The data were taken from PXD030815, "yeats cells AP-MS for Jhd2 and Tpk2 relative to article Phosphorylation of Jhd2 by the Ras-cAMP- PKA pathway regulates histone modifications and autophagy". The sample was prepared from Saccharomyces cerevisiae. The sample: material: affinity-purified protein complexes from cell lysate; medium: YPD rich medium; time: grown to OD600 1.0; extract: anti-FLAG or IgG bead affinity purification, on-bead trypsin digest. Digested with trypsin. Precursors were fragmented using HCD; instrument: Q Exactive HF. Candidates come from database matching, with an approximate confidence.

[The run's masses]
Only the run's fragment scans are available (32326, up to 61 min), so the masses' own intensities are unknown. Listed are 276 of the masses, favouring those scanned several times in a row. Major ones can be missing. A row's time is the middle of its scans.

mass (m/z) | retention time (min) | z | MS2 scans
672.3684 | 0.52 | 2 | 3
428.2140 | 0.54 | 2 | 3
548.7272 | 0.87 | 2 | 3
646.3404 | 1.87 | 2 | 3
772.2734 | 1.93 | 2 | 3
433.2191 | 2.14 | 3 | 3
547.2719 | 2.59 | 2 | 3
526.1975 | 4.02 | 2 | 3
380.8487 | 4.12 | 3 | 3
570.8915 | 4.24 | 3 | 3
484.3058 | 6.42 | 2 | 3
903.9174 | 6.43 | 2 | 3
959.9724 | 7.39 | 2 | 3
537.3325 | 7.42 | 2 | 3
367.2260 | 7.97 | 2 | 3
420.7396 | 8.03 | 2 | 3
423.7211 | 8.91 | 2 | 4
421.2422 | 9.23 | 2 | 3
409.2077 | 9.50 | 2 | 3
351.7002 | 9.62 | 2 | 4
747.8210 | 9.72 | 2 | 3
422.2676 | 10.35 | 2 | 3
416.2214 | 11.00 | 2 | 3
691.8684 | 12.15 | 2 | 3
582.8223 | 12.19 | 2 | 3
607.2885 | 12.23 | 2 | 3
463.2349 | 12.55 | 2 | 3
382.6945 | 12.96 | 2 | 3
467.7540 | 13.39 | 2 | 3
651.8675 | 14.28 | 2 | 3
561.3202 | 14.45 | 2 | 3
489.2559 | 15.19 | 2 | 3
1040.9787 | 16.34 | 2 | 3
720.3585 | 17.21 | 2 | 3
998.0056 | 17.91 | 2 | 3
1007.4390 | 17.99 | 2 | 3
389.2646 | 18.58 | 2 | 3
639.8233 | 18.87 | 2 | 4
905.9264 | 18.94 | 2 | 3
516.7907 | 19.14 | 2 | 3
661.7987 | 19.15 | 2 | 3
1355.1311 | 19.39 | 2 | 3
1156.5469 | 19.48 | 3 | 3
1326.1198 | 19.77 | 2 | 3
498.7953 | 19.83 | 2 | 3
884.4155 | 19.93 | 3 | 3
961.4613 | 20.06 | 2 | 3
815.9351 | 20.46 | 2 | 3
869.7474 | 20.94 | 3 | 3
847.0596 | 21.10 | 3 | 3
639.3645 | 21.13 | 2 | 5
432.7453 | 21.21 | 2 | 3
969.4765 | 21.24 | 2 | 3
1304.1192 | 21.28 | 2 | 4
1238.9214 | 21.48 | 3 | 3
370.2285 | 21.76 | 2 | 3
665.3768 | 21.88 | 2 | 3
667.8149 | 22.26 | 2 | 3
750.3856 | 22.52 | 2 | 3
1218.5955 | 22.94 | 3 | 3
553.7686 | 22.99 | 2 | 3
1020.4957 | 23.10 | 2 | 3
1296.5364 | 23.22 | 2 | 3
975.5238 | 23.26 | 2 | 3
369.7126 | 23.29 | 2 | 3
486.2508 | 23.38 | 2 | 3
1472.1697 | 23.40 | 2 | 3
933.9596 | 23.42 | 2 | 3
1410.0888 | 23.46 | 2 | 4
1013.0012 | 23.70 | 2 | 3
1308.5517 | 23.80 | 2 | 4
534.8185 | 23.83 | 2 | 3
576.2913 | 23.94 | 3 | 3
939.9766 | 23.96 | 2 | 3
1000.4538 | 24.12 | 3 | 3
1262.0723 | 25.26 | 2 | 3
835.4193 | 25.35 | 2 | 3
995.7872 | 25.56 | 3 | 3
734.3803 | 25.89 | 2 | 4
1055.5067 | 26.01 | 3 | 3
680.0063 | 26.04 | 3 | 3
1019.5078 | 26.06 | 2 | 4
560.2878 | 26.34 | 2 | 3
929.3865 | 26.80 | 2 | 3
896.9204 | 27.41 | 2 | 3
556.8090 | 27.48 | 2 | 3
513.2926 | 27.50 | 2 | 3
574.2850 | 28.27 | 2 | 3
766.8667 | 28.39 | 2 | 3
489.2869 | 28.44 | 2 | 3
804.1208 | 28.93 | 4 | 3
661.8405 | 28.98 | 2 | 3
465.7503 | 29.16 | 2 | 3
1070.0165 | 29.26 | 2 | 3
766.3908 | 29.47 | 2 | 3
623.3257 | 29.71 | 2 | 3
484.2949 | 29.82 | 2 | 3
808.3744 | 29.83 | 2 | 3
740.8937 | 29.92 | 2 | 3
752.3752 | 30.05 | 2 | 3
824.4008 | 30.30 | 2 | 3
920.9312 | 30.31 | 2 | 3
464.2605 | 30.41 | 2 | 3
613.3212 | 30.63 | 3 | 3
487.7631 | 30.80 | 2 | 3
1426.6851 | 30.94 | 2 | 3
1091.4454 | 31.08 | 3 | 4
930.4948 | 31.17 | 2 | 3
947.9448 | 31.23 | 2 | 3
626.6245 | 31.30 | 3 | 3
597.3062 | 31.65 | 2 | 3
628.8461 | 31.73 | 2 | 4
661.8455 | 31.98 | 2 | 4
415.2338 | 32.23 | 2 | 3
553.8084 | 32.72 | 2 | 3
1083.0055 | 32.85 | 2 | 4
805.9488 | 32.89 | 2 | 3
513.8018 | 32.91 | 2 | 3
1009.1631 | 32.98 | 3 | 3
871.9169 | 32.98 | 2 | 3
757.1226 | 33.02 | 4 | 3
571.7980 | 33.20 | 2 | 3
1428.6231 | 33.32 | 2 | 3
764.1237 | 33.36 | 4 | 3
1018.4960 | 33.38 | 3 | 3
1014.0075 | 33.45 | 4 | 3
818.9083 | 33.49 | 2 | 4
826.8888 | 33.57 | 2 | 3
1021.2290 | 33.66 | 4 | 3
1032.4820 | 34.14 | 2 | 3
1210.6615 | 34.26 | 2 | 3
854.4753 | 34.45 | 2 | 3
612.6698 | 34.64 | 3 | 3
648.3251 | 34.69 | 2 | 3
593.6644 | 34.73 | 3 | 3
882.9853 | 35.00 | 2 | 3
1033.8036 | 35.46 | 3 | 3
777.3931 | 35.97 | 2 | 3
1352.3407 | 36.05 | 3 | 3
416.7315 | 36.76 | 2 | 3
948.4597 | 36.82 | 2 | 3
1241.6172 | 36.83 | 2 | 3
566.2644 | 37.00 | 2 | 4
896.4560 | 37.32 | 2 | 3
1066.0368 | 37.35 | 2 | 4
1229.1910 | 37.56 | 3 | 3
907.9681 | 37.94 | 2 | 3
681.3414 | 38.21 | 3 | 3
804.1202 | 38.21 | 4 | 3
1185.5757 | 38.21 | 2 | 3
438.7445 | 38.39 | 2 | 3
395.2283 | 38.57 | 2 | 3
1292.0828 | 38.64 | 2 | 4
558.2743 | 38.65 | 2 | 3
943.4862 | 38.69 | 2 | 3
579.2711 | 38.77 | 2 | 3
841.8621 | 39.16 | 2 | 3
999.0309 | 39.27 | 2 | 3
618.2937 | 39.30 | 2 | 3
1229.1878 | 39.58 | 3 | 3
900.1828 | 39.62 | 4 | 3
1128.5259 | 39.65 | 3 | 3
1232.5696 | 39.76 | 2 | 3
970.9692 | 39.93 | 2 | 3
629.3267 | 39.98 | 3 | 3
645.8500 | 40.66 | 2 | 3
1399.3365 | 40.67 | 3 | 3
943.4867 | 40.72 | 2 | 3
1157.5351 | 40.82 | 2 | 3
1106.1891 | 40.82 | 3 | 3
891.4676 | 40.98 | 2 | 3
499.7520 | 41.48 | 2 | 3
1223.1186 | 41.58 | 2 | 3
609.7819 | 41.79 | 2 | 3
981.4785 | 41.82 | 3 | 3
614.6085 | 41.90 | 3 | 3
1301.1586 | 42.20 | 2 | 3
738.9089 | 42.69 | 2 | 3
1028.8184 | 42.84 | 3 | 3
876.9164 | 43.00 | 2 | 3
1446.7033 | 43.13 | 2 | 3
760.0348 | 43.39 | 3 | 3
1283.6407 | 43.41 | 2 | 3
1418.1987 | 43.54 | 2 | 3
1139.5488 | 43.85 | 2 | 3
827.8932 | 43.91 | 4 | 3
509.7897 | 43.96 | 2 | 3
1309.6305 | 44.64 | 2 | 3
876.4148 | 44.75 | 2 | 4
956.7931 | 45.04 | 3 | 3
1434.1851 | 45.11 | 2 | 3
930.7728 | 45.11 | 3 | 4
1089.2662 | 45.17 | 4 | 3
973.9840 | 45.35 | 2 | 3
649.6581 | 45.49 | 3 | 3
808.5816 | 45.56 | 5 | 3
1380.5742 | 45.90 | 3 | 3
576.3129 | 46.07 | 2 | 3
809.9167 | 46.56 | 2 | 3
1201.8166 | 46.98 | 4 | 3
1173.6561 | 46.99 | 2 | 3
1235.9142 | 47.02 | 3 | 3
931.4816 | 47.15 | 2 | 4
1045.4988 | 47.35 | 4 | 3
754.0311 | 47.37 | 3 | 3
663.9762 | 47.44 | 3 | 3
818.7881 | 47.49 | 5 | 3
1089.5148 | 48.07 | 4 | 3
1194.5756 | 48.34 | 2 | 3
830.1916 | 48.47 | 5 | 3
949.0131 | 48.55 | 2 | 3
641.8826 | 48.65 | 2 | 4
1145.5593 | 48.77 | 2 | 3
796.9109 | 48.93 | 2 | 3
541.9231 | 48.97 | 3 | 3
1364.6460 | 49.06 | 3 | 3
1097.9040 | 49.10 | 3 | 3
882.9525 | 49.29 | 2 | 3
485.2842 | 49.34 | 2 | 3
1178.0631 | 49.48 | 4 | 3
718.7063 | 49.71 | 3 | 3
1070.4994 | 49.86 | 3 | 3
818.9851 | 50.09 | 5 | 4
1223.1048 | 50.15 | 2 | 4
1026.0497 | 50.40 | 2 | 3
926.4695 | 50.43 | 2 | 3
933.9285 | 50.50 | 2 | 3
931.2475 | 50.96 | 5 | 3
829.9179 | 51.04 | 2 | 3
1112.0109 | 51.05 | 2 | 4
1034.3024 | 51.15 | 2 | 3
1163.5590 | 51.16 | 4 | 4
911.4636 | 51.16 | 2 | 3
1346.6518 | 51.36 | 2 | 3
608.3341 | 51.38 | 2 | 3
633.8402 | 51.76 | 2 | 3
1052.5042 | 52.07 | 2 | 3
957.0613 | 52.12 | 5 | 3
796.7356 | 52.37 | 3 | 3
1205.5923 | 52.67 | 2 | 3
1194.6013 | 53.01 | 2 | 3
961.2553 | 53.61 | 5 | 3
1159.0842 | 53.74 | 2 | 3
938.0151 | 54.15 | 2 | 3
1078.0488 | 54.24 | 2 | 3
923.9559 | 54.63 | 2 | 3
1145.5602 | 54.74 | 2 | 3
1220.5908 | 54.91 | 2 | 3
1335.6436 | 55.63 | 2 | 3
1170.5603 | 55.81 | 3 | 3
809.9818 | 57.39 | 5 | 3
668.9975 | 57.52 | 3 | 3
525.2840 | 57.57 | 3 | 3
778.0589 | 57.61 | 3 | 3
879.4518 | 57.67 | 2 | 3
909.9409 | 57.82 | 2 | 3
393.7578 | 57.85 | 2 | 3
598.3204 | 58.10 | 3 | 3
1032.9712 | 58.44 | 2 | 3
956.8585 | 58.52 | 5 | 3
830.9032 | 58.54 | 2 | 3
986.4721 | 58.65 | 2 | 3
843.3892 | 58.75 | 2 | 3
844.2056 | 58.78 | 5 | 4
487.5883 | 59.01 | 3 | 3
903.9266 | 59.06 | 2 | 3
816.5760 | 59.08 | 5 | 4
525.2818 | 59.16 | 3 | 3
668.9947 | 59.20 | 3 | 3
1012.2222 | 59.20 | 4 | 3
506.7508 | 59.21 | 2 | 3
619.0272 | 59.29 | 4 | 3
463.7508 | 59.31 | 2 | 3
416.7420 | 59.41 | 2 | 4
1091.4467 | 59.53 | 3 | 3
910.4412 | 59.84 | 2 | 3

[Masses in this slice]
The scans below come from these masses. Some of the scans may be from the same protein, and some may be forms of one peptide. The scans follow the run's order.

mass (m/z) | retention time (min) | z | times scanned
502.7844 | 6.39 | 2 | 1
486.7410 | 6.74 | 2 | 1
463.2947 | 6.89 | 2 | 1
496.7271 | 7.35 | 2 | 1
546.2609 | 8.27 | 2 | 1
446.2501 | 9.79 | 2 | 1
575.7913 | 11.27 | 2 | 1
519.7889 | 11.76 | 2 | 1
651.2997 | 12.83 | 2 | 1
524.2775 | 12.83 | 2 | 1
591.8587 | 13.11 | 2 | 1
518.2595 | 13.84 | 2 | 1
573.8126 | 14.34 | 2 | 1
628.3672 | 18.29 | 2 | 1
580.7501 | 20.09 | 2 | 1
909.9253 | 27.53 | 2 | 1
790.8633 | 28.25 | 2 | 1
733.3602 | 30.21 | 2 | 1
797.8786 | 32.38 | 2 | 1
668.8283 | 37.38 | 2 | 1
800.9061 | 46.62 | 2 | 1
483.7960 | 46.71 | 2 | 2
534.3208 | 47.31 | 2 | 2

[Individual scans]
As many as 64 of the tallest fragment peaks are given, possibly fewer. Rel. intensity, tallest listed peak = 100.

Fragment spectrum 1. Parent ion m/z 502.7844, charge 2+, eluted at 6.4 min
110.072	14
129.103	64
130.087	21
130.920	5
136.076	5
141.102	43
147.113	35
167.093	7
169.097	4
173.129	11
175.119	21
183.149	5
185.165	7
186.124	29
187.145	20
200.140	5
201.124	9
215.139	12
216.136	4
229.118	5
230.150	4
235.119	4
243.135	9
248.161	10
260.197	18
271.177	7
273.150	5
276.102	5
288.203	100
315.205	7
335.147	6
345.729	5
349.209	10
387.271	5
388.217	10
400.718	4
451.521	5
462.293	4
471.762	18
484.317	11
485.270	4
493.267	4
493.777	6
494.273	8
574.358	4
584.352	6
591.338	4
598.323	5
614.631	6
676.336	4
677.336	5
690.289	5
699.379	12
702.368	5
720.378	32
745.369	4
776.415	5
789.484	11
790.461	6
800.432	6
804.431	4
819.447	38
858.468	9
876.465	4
Fragment assignments: y1 147.113 | y2 248.161 | y3 349.209 | y4 462.293 | y5 591.338 | y6 720.378 | y7 819.447 | b1 186.124 | y1-H2O 129.103 | y1-NH3 130.087 | y2-H2O 230.150 | y6-H2O 702.368 | precursor-H2O(2+) 493.777 | precursor-NH3(2+) 494.273
Candidates: {"[Carbamidomethyl]-KVEELTTK": "moderate", "K[Carbamidomethyl]VEELTTK": "very weak"}
The doubt is over which residue is modified.

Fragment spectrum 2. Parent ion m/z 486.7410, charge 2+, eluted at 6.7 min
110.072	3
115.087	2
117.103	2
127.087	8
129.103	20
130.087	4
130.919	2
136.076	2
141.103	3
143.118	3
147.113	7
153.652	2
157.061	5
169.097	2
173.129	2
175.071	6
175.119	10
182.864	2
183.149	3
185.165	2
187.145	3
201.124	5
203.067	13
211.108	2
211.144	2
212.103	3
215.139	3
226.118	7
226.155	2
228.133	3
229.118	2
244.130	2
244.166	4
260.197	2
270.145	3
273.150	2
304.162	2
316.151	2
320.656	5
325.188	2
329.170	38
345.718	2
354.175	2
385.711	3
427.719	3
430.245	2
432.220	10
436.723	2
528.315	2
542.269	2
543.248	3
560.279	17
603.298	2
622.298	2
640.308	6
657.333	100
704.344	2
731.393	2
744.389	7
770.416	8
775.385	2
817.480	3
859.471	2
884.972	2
Fragment assignments: y1 175.119 | y2 304.162 | y3 432.220 | y4 560.279 | y5 657.333 | y5(2+) 329.170 | y6 770.416 | y6(2+) 385.711 | b2 203.067 | b3 316.151 | y4-H2O 542.269 | y4-NH3 543.248 | y5-NH3 640.308 | y5-NH3(2+) 320.656 | a2 175.071 | internal-LP-CO 183.149 | internal-DL-CO 201.124 | internal-LP 211.144 | internal-PQ 226.118 | internal-DL 229.118 | internal-PQQ 354.175
Candidates: {"SDLPQQER": "very strong"}

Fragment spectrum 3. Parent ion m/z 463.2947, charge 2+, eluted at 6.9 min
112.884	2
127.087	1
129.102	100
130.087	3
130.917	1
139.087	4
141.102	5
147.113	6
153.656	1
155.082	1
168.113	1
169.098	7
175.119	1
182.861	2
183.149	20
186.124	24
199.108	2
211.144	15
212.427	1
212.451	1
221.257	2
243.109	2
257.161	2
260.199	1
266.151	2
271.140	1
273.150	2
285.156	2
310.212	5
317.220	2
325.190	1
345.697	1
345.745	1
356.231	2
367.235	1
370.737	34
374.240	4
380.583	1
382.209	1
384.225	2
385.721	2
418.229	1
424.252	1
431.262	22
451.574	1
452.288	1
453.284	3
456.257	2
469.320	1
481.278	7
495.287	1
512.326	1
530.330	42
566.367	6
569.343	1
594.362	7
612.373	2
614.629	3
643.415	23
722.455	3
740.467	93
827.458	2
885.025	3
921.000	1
Fragment assignments: y1 147.113 | y2 260.199 | y3 317.220 | y4 374.240 | y5 431.262 | y6 530.330 | y7 643.415 | y8 740.467 | y8(2+) 370.737 | b2 186.124 | y1-H2O 129.102 | y1-NH3 130.087 | y4-H2O 356.231 | b2-H2O 168.113 | b2-NH3 169.098 | b3-NH3 266.151 | b8-NH3(2+) 325.190 | internal-PL-CO 183.149 | internal-PL 211.144 | internal-VGGG 271.140 | internal-GGGI 285.156 | internal-PLV 310.212 | internal-PLVG 367.235 | internal-PLVGGG 481.278
Candidates: {"GKPLVGGGIK": "very strong"}

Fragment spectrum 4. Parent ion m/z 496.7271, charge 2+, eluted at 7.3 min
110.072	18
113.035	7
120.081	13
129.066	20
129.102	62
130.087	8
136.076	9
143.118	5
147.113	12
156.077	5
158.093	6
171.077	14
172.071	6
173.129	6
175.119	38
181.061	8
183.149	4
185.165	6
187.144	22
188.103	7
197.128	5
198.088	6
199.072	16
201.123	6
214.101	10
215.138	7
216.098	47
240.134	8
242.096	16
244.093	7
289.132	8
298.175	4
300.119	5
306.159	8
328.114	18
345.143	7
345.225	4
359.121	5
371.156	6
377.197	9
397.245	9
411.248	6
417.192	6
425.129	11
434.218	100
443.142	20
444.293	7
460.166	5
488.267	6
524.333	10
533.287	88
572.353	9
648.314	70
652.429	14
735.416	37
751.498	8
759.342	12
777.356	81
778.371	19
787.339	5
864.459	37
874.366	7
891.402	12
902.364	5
Fragment assignments: y1 175.119 | y2 306.159 | y3 377.197 | y4 434.218 | y5 533.287 | y6 648.314 | y7 777.356 | y8 891.402 | b2 216.098 | b3 345.143 | b4 460.166 | y1-NH3 158.093 | y2-NH3 289.132 | y4-NH3 417.192 | y7-H2O 759.342 | y8-NH3 874.366 | b2-H2O 198.088 | b2-NH3 199.072 | b3-NH3 328.114 | b4-NH3 443.142 | a2 188.103 | internal-GA 129.066 | internal-NE 244.093 | internal-NED 359.121
Candidates: {"TNEDVGAMR": "very strong"}

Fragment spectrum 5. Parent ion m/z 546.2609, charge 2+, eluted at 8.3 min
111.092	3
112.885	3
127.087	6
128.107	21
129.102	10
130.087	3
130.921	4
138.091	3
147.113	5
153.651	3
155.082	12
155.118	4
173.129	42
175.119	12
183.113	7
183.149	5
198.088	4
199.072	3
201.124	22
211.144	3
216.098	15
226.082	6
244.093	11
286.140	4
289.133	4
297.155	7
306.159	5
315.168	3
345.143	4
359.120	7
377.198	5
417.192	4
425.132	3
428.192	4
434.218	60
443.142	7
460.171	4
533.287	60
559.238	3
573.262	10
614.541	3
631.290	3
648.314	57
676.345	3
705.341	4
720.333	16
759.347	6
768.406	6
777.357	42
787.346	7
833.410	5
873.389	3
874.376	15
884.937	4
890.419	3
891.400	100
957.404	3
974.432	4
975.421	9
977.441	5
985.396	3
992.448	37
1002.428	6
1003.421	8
Compared with scan 4, the neutral mass is about 99.07 Da heavier. The peaks in common include that scan's y1, y2, y3, y4, y5, y6, y7 and y8. Shifted by that mass: scan 4's b2 to 315.168 (b3 here), b4 to 559.238 (b5 here).
Fragment assignments: y1 175.119 | y2 306.159 | y3 377.198 | y4 434.218 | y5 533.287 | y6 648.314 | y7 777.357 | y8 891.400 | y9 992.448 | b2 201.124 | b3 315.168 | b5 559.238 | y2-NH3 289.133 | y4-NH3 417.192 | y6-NH3 631.290 | y7-H2O 759.347 | y8-H2O 873.389 | y8-NH3 874.376 | y9-H2O 974.432 | y9-NH3 975.421 | b2-H2O 183.113 | b3-H2O 297.155 | a2 173.129 | internal-TN-H2O 198.088 | internal-TN 216.098 | internal-NE-H2O 226.082 | internal-NE 244.093 | internal-TNE 345.143 | internal-NED 359.120 | internal-TNED 460.171
Candidates: {"VTNEDVGAMR": "very strong"}

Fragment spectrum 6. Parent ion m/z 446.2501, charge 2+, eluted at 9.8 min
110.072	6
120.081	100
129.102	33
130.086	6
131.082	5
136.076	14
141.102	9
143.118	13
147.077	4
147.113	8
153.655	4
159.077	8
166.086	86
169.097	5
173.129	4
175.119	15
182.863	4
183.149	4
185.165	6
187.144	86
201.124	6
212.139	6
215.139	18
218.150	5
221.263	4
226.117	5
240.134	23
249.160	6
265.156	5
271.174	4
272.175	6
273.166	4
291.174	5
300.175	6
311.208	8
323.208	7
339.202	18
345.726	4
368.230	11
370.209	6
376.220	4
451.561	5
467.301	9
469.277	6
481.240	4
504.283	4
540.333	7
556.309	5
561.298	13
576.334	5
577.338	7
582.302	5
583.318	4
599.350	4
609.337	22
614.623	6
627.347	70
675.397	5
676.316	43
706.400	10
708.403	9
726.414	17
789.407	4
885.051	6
Fragment assignments: y1 166.086 | y2 265.156 | y5 504.283 | b2 159.077 | b6 556.309 | b7 627.347 | b8 726.414 | b4-H2O 370.209 | b7-H2O 609.337 | b8-H2O 708.403 | a2 131.082 | a7 599.350 | internal-PAA 240.134 | internal-PAAV 339.202 | internal-KPAA 368.230 | immonium F 120.081
Candidates: {"TGTKPAAVF": "very strong"}

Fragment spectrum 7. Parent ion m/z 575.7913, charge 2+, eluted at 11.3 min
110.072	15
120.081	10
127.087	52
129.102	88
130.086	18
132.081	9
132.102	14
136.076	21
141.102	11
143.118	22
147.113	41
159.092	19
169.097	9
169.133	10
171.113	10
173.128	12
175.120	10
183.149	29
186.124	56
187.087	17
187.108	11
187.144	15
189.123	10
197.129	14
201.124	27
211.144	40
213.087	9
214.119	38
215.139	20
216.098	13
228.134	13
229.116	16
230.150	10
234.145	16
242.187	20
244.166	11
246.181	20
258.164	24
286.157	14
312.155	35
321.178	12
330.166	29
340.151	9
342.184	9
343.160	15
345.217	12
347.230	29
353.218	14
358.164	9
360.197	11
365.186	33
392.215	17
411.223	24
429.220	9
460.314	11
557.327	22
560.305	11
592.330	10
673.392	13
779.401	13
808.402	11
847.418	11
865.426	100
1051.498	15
Fragment assignments: y1 147.113 | y2 234.145 | y3 321.178 | y4 392.215 | y6 592.330 | y8 808.402 | y9 865.426 | y10 1051.498 | b2 286.157 | y1-H2O 129.102 | y1-NH3 130.086 | y9-H2O 847.418 | a2 258.164 | internal-ETV-H2O 312.155 | internal-ETV 330.166 | immonium W 159.092
Candidates: {"VWGSETVASSK": "very strong"}

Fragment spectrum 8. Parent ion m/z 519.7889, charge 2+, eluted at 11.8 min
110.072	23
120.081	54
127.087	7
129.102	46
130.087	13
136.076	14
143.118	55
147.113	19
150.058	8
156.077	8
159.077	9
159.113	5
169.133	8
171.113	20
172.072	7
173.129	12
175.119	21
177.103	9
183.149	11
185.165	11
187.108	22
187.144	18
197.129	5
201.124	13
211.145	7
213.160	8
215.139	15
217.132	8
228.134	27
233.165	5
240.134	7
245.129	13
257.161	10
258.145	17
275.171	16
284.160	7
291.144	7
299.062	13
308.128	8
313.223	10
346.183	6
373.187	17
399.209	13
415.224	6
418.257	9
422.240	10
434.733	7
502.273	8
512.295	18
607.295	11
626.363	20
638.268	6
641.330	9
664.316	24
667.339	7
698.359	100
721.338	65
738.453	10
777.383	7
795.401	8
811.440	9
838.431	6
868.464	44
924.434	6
Fragment assignments: y1 175.119 | y3 399.209 | y4 512.295 | y5 641.330 | y6 698.359 | y7 811.440 | y8 868.464 | y8(2+) 434.733 | b2 171.113 | b3 228.134 | a2 143.118 | immonium H 110.072
Candidates: {"GLGIGEISHR": "very strong"}

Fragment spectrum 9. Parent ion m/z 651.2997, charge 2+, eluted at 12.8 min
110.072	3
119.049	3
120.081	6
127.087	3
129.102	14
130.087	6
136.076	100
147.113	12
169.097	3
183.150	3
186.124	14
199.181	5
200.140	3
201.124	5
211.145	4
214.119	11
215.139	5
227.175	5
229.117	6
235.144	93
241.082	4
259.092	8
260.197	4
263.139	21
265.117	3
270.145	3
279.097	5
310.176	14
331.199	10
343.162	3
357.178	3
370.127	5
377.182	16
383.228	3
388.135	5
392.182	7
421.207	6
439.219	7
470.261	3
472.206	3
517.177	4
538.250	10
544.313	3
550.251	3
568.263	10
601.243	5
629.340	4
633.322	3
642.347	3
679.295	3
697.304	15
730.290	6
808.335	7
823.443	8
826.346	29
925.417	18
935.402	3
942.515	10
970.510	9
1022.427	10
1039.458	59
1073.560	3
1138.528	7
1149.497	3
Fragment assignments: y1 147.113 | y2 310.176 | y3 439.219 | y4 568.263 | y5 697.304 | y6 826.346 | y7 925.417 | y8 1039.458 | y9 1138.528 | b2 263.139 | b3 377.182 | y1-H2O 129.102 | y1-NH3 130.087 | y3-H2O 421.207 | y4-H2O 550.251 | y5-H2O 679.295 | y6-H2O 808.335 | y8-NH3 1022.427 | a2 235.144 | internal-VN-CO 186.124 | internal-VE-CO 201.124 | internal-VN 214.119 | internal-VE 229.117 | internal-EE-H2O 241.082 | internal-EE 259.092 | internal-NVE 343.162 | internal-EEE-H2O 370.127 | internal-EEE 388.135 | internal-NVEE 472.206 | internal-EEEE 517.177 | immonium Y 136.076
Candidates: {"YVNVEEEEYK": "very strong"}

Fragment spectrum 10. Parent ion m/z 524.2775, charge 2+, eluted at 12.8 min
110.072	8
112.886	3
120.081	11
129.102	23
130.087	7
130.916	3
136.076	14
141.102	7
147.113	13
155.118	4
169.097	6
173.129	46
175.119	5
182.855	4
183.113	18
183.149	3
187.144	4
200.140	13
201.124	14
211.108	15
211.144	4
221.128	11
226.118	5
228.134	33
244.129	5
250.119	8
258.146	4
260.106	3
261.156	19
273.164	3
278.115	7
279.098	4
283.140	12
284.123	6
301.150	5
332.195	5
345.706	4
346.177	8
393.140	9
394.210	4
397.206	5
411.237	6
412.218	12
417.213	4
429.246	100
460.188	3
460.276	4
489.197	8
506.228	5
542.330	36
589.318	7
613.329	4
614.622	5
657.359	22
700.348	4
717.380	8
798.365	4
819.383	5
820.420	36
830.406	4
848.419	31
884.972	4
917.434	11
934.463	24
Fragment assignments: y1 147.113 | y2 261.156 | y3 332.195 | y4 429.246 | y5 542.330 | y6 657.359 | y7 820.420 | y8 934.463 | b2 228.134 | b4 506.228 | y1-H2O 129.102 | y1-NH3 130.087 | y2-NH3 244.129 | y4-H2O 411.237 | y4-NH3 412.218 | y8-NH3 917.434 | b2-NH3 211.108 | b4-NH3 489.197 | a2 200.140 | internal-PA-CO 141.102 | internal-PA 169.097 | internal-LP-CO 183.149 | internal-LP 211.144 | internal-NY-CO 250.119 | internal-NY 278.115 | internal-YD 279.098 | internal-PAN 283.140 | internal-NYD 393.140 | internal-DLPA 397.206 | immonium Y 136.076
Candidates: {"INYDLPANK": "very strong"}

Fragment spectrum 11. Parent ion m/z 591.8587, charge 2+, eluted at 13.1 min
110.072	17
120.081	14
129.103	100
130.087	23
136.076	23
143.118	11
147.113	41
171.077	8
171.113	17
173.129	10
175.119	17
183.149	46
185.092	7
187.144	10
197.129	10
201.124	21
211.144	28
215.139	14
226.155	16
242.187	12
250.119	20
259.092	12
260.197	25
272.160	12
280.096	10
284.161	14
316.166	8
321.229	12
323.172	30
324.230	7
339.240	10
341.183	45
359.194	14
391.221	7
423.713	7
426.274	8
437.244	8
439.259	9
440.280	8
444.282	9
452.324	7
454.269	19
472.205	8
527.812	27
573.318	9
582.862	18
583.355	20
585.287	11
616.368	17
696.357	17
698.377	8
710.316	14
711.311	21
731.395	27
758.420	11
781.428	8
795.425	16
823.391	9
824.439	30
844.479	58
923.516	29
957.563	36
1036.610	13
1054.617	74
Fragment assignments: y1 147.113 | y2 260.197 | y5 616.368 | y6 731.395 | y7 844.479 | y8 957.563 | y9 1054.617 | y9(2+) 527.812 | b2 226.155 | b3 339.240 | b4 452.324 | b8 923.516 | b9 1036.610 | y1-H2O 129.103 | y1-NH3 130.087 | y2-H2O 242.187 | b3-H2O 321.229 | internal-PII 324.230 | internal-PIID 439.259 | internal-DQEV 472.205 | internal-PIIDQE 696.357
Candidates: {"KPIIDQEVLK": "very strong"}

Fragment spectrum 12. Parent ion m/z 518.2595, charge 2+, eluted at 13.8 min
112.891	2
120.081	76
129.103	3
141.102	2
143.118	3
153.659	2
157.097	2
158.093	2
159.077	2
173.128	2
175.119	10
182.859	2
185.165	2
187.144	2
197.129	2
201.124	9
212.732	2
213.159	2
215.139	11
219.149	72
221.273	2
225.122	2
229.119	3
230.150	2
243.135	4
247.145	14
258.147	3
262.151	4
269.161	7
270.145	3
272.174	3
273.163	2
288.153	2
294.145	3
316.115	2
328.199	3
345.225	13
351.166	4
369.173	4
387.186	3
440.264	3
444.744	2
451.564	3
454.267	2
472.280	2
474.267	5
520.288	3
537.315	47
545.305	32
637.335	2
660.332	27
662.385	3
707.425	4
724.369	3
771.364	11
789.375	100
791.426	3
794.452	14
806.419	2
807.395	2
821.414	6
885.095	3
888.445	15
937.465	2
Fragment assignments: y1 175.119 | y3 345.225 | y4 474.267 | y5 545.305 | y6 660.332 | y7 789.375 | y8 888.445 | b2 247.145 | y1-NH3 158.093 | y3-NH3 328.199 | y7-H2O 771.364 | a2 219.149 | internal-VE-CO 201.124 | internal-VE 229.119 | internal-EDA 316.115 | immonium F 120.081
Candidates: {"FVEDAEGLR": "very strong"}

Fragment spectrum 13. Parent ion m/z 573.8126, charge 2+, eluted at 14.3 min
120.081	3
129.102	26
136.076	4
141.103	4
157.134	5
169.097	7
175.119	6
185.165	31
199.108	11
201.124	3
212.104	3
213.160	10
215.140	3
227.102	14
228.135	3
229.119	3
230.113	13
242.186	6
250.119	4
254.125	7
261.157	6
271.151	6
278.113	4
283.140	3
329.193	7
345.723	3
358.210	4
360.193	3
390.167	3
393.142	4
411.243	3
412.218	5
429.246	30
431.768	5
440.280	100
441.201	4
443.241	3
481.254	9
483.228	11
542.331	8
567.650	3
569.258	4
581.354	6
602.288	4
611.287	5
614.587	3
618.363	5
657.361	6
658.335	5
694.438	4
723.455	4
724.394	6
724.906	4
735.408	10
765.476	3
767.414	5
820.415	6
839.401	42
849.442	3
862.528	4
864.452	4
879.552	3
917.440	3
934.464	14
Against scan 10, the neutral mass is about 99.07 Da heavier. Shared peaks include scan 10's y2, y4, y5, y6, y7 and y8.
Fragment assignments: y2 261.157 | y4 429.246 | y5 542.331 | y6 657.361 | y7 820.415 | y8 934.464 | b2 213.160 | y1-H2O 129.102 | y4-NH3 412.218 | y8-NH3 917.440 | a2 185.165 | internal-PAN 283.140 | internal-NYD 393.142 | immonium Y 136.076
Candidates: {"VINYDLPANK": "very strong"}

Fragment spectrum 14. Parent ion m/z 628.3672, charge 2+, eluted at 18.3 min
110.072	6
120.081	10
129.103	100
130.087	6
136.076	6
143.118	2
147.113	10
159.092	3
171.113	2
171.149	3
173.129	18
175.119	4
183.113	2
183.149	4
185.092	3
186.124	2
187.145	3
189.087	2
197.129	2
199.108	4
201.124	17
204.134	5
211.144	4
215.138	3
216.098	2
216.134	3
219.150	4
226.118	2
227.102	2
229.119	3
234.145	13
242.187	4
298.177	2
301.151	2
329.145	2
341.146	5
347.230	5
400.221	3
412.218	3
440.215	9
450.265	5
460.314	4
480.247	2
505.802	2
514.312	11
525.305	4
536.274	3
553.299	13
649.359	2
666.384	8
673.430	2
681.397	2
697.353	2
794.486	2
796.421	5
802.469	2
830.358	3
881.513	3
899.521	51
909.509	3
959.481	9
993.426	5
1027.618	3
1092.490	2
Fragment assignments: y1 147.113 | y2 234.145 | y3 347.230 | y4 460.314 | y6 673.430 | y7 802.469 | y8 899.521 | y8(2+) 450.265 | y9 1027.618 | y9(2+) 514.312 | b2 229.119 | b6 697.353 | b7 796.421 | b8 909.509 | y1-H2O 129.103 | y1-NH3 130.087 | y2-H2O 216.134 | y8-H2O 881.513 | y9-NH3(2+) 505.802 | a2 201.124 | internal-PEN 341.146 | internal-PENV 440.215 | internal-PENVL 553.299 | internal-PENVLI 666.384
Candidates: {"DLKPENVLISK": "very strong"}

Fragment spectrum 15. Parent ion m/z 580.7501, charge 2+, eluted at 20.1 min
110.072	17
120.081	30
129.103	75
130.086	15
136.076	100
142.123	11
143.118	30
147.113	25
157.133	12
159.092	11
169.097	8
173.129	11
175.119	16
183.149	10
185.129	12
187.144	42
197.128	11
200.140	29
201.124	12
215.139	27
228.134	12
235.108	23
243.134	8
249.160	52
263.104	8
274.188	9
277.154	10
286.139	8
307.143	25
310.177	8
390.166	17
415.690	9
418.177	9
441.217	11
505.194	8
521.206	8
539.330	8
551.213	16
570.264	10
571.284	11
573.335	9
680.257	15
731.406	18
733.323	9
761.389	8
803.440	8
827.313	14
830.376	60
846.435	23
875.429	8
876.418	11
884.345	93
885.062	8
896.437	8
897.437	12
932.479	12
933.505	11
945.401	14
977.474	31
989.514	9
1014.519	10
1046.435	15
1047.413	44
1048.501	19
Fragment assignments: y1 147.113 | y2 307.143 | y4 551.213 | y5 680.257 | y6 827.313 | y7 884.345 | y8 1047.413 | b2 277.154 | y1-H2O 129.103 | y1-NH3 130.086 | y3-H2O 418.177 | a2 249.160 | immonium F 120.081 | immonium Y 136.076
Candidates: {"IYGFEDEC[Carbamidomethyl]K": "very strong"}

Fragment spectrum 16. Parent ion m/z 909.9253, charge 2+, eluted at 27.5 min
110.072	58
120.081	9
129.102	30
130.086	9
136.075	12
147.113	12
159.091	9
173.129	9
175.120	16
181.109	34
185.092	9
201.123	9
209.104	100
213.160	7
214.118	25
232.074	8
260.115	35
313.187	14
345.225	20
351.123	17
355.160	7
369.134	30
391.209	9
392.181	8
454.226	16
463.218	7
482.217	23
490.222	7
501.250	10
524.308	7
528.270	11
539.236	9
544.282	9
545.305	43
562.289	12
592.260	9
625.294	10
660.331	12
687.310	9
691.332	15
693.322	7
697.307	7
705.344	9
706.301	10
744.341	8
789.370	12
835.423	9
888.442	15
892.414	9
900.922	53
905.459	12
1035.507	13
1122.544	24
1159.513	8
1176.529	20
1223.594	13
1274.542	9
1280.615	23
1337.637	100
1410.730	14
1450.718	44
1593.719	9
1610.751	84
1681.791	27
Compared with scan 12, the neutral mass is about 783.33 Da heavier. The peaks in common include scan 12's y1, y3, y5, y6, y7 and y8.
Fragment assignments: y1 175.120 | y3 345.225 | y5 545.305 | y6 660.331 | y7 789.370 | y8 888.442 | y9 1035.507 | y10 1122.544 | y11 1223.594 | y12 1280.615 | y13 1337.637 | y14 1450.718 | y15 1610.751 | y16 1681.791 | b2 209.104 | b3 369.134 | b4 482.217 | b5 539.236 | b7 697.307 | b11 1159.513 | b12 1274.542 | y5-NH3 528.270 | y15-NH3 1593.719 | b3-H2O 351.123 | a2 181.109 | a4 454.226 | precursor-H2O(2+) 900.922 | internal-AC[Carbamidomethyl] 232.074 | internal-SFVE 463.218 | immonium H 110.072 | immonium F 120.081
Candidates: {"HAC[Carbamidomethyl]IGGTSFVEDAEGLR": "very strong"}

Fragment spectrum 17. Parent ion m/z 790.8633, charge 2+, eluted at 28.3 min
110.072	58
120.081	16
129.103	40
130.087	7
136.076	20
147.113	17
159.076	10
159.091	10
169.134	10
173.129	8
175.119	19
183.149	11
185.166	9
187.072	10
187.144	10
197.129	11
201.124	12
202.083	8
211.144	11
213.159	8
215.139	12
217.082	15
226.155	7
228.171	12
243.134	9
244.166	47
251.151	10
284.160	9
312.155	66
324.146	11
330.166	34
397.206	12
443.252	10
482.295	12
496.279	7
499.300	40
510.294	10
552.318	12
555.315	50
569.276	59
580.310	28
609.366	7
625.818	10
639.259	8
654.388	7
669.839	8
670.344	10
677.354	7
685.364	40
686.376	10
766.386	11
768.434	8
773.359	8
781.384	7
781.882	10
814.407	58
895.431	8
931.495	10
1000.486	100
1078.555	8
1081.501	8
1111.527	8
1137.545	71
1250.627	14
Fragment assignments: y1 147.113 | y2 244.166 | y5 555.315 | y6 654.388 | y7 768.434 | y8 931.495 | y9 1078.555 | b2 187.072 | y1-H2O 129.103 | y1-NH3 130.087 | y2-H2O 226.155 | a2 159.076 | immonium F 120.081 | immonium Y 136.076
Candidates: {"DANSDFYNVPVDPK": "very strong"}

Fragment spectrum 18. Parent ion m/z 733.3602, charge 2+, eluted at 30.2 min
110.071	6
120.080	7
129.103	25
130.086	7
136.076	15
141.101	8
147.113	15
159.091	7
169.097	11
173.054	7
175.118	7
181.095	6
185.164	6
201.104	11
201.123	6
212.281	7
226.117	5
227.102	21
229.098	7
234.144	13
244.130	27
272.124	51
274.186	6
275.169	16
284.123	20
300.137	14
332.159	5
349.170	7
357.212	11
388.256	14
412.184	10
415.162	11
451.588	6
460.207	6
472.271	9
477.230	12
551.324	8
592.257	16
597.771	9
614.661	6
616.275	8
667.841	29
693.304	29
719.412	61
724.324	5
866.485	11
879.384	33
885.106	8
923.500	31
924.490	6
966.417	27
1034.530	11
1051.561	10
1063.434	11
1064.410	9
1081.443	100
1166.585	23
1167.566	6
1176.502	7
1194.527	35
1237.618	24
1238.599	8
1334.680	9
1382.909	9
Fragment assignments: y1 147.113 | y3 275.169 | y4 388.256 | y5 551.324 | y7 719.412 | y8 866.485 | y9 923.500 | y10 1051.561 | y11 1166.585 | y12 1237.618 | y13 1334.680 | y13(2+) 667.841 | b2 229.098 | b3 300.137 | b4 415.162 | y1-H2O 129.103 | y1-NH3 130.086 | y2-NH3 201.123 | y10-NH3 1034.530 | a2 201.104 | internal-PAD 284.123 | internal-PAY 332.159 | internal-PADQ 412.184 | internal-PADQGF 616.275 | immonium F 120.080 | immonium Y 136.076
Candidates: {"MPADQGFPAYLGAK": "very strong"}

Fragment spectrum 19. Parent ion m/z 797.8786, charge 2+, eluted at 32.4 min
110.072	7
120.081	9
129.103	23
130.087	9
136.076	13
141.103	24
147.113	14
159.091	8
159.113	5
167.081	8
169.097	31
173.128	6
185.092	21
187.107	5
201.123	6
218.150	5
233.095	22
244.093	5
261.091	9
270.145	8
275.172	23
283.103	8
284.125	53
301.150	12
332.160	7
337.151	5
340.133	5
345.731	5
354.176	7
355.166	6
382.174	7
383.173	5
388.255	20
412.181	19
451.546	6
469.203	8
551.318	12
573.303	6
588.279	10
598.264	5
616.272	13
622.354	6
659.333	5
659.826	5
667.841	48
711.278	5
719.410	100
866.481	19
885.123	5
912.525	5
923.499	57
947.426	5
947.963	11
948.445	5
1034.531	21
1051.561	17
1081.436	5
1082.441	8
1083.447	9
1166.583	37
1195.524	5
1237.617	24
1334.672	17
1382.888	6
Relative to scan 18, the neutral mass is about 129.04 Da heavier. The peaks in common include scan 18's y7, y8, y9, y10, y11, y12, y13 and y13(2+).
Fragment assignments: y1 147.113 | y2 218.150 | y3 275.172 | y4 388.255 | y5 551.318 | y6 622.354 | y7 719.410 | y8 866.481 | y9 923.499 | y10 1051.561 | y11 1166.583 | y12 1237.617 | y13 1334.672 | y13(2+) 667.841 | b2 261.091 | y1-H2O 129.103 | y1-NH3 130.087 | y2-NH3 201.123 | y10-NH3 1034.531 | y13-NH3(2+) 659.333 | b3-H2O 340.133 | b7-H2O 711.278 | a2 233.095 | internal-PA-CO 141.103 | internal-PA 169.097 | internal-DQ 244.093 | internal-PAD 284.125 | internal-PAY 332.160 | internal-PADQ 412.181 | internal-PADQG 469.203 | internal-PAYLGA 573.303 | internal-PADQGF 616.272 | immonium F 120.081 | immonium Y 136.076
Candidates: {"EMPADQGFPAYLGAK": "very strong"}

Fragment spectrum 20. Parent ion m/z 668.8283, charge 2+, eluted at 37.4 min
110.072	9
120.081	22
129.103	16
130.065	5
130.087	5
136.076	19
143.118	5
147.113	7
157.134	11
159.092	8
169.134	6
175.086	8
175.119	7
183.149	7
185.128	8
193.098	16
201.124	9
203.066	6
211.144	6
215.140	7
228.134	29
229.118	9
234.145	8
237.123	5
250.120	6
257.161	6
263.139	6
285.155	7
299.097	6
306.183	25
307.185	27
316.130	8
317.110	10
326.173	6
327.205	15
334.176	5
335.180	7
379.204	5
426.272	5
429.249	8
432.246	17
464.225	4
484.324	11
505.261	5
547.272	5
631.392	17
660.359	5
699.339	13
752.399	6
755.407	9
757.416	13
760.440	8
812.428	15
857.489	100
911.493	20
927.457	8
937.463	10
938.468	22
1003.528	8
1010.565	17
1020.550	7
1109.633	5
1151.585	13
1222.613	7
Fragment assignments: y1 175.119 | y4 484.324 | y5 631.392 | y6 760.440 | y7 857.489 | y7(2+) 429.249 | y8 1020.550 | b2 203.066 | b3 317.110 | y8-NH3 1003.528 | b3-H2O 299.097 | immonium F 120.081 | immonium Y 136.076
Candidates: {"DSNYPEFPVLR": "very strong"}

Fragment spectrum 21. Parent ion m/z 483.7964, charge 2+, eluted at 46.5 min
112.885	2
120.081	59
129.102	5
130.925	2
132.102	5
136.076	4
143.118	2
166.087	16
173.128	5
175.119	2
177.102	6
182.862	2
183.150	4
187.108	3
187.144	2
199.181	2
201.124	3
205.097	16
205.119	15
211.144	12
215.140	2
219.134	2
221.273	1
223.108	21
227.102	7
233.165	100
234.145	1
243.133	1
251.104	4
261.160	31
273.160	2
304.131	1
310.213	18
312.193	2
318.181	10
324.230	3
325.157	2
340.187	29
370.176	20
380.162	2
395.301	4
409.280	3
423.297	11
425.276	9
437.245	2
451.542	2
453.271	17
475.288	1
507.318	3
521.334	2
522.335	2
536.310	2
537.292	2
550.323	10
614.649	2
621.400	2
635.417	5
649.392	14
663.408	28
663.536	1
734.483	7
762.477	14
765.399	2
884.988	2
Fragment assignments: y2 205.119 | b2 211.144 | b3 340.187 | b4 453.271 | b5 550.323 | b6 663.408 | b7 762.477 | y2-H2O 187.108 | a2 183.150 | a3 312.193 | a4 425.276 | a6 635.417 | a7 734.483 | precursor-NH3(2+) 475.288 | internal-PLV 310.213 | internal-IPL 324.230 | internal-PLVV 409.280 | internal-IPLV 423.297 | internal-PEIPLV 649.392
Candidates: {"IPEIPLVVS": "very strong"}

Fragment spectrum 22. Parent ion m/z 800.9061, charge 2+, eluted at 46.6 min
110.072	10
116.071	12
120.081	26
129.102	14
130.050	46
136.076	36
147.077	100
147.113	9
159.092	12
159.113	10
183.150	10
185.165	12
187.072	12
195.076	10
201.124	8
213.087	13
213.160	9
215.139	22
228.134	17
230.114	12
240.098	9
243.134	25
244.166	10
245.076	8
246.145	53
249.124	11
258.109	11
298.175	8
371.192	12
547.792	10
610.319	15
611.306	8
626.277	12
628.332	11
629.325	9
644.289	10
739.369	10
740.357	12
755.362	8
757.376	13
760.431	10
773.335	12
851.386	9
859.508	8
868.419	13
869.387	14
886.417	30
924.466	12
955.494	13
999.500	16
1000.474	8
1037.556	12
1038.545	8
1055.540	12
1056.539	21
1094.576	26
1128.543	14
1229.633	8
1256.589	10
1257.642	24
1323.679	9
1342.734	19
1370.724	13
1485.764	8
Fragment assignments: y1 147.077 | y2 246.145 | b2 243.134 | b6 628.332 | b7 757.376 | b8 886.417 | b9 999.500 | b10 1128.543 | y1-NH3 130.050 | y2-H2O 228.134 | b6-H2O 610.319 | b6-NH3 611.306 | b7-H2O 739.369 | b8-NH3 869.387 | a2 215.139 | internal-LS 201.124 | internal-EQ-CO 230.114 | internal-EQ-H2O 240.098 | internal-EQ 258.109 | internal-LEQ 371.192
Candidates: {"EILSNAEELEQVVQ": "very strong"}

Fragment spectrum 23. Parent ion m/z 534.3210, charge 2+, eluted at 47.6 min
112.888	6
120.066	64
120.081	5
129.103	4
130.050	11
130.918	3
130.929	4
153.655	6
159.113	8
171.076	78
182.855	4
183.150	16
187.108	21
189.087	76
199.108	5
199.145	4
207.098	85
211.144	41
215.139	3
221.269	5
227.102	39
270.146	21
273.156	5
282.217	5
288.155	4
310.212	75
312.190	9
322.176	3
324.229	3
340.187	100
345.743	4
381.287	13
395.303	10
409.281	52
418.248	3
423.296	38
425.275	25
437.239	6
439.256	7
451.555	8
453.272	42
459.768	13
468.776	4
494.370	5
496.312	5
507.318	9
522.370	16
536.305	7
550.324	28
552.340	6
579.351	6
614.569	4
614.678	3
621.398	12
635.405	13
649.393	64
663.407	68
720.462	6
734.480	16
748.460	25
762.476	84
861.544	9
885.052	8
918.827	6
Against scan 21, this peptide measures about 101.05 Da heavier. Shared peaks include scan 21's b2, b3, b4, b5, b6 and b7.
Fragment assignments: y1 120.066 | y2 207.098 | b2 211.144 | b3 340.187 | b4 453.272 | b5 550.324 | b6 663.407 | b7 762.476 | b8 861.544 | y2-H2O 189.087 | y3-H2O 288.155 | b3-H2O 322.176 | a2 183.150 | a3 312.190 | a4 425.275 | a7 734.480 | internal-VS-CO 159.113 | internal-VS 187.108 | internal-PE-CO 199.108 | internal-VV 199.145 | internal-PE 227.102 | internal-PLV 310.212 | internal-IPL 324.229 | internal-PLVV 409.281 | internal-IPLV 423.296 | internal-PEIP 437.239 | internal-PLVVS 496.312 | internal-PEIPLV 649.393
Candidates: {"IPEIPLVVST": "very strong"}

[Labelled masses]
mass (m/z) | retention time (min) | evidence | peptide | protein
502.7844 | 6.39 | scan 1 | [Carbamidomethyl]-KVEELTTK (site uncertain) | TIF1
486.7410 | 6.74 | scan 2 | SDLPQQER | TIF1
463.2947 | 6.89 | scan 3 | GKPLVGGGIK | TMA7
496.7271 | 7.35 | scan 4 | TNEDVGAMR | TIF1
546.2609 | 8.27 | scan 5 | VTNEDVGAMR | TIF1
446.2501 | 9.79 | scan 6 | TGTKPAAVF | RPL4A (or a close relative)
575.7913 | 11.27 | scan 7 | VWGSETVASSK | RPL4A (or a close relative)
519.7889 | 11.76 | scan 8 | GLGIGEISHR | SER1
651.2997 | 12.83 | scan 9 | YVNVEEEEYK | TIF1
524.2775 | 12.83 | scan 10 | INYDLPANK | TIF1
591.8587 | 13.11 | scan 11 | KPIIDQEVLK | GLN4
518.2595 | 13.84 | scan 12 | FVEDAEGLR | TIF1
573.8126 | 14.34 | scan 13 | VINYDLPANK | TIF1
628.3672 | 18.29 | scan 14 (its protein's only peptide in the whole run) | DLKPENVLISK | PTK2 (rests on one peptide)
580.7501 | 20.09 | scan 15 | IYGFEDEC[Carbamidomethyl]K | PPT1
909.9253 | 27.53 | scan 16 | HAC[Carbamidomethyl]IGGTSFVEDAEGLR | TIF1
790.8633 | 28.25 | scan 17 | DANSDFYNVPVDPK | SER1
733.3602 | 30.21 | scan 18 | MPADQGFPAYLGAK | VMA1
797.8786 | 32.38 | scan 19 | EMPADQGFPAYLGAK | VMA1
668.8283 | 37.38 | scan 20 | DSNYPEFPVLR | VMA1
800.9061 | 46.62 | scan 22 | EILSNAEELEQVVQ | VMA1
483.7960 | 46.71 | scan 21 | IPEIPLVVS | RPL4A (or a close relative)
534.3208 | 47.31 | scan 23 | IPEIPLVVST | RPL4A (or a close relative)

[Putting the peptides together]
- Scans 1, 2, 4, 5, 9, 10, 12, 13 and 16: 9 peptides of ATP-dependent RNA helicase eIF4A (TIF1, P10081). These scans cover residues 122-138, 238-247, 272-279, 292-299, 332-341 and 364-373 of its 395 residues.
- Scans 6, 7, 21 and 23: 4 peptides of Large ribosomal subunit protein uL4A (RPL4A, P10664). These scans cover residues 145-154, 261-271 and 347-355 of its 362 residues. Each could also come from a close relative.
- Scans 8 and 17: 2 peptides of Phosphoserine aminotransferase (SER1, P33330). These scans cover residues 37-46 and 313-326 of its 395 residues.
- Scans 18, 19, 20 and 22: 4 peptides of V-type proton ATPase catalytic subunit A (VMA1, P17255). These scans cover residues 828-842, 927-937 and 942-955 of its 1071 residues.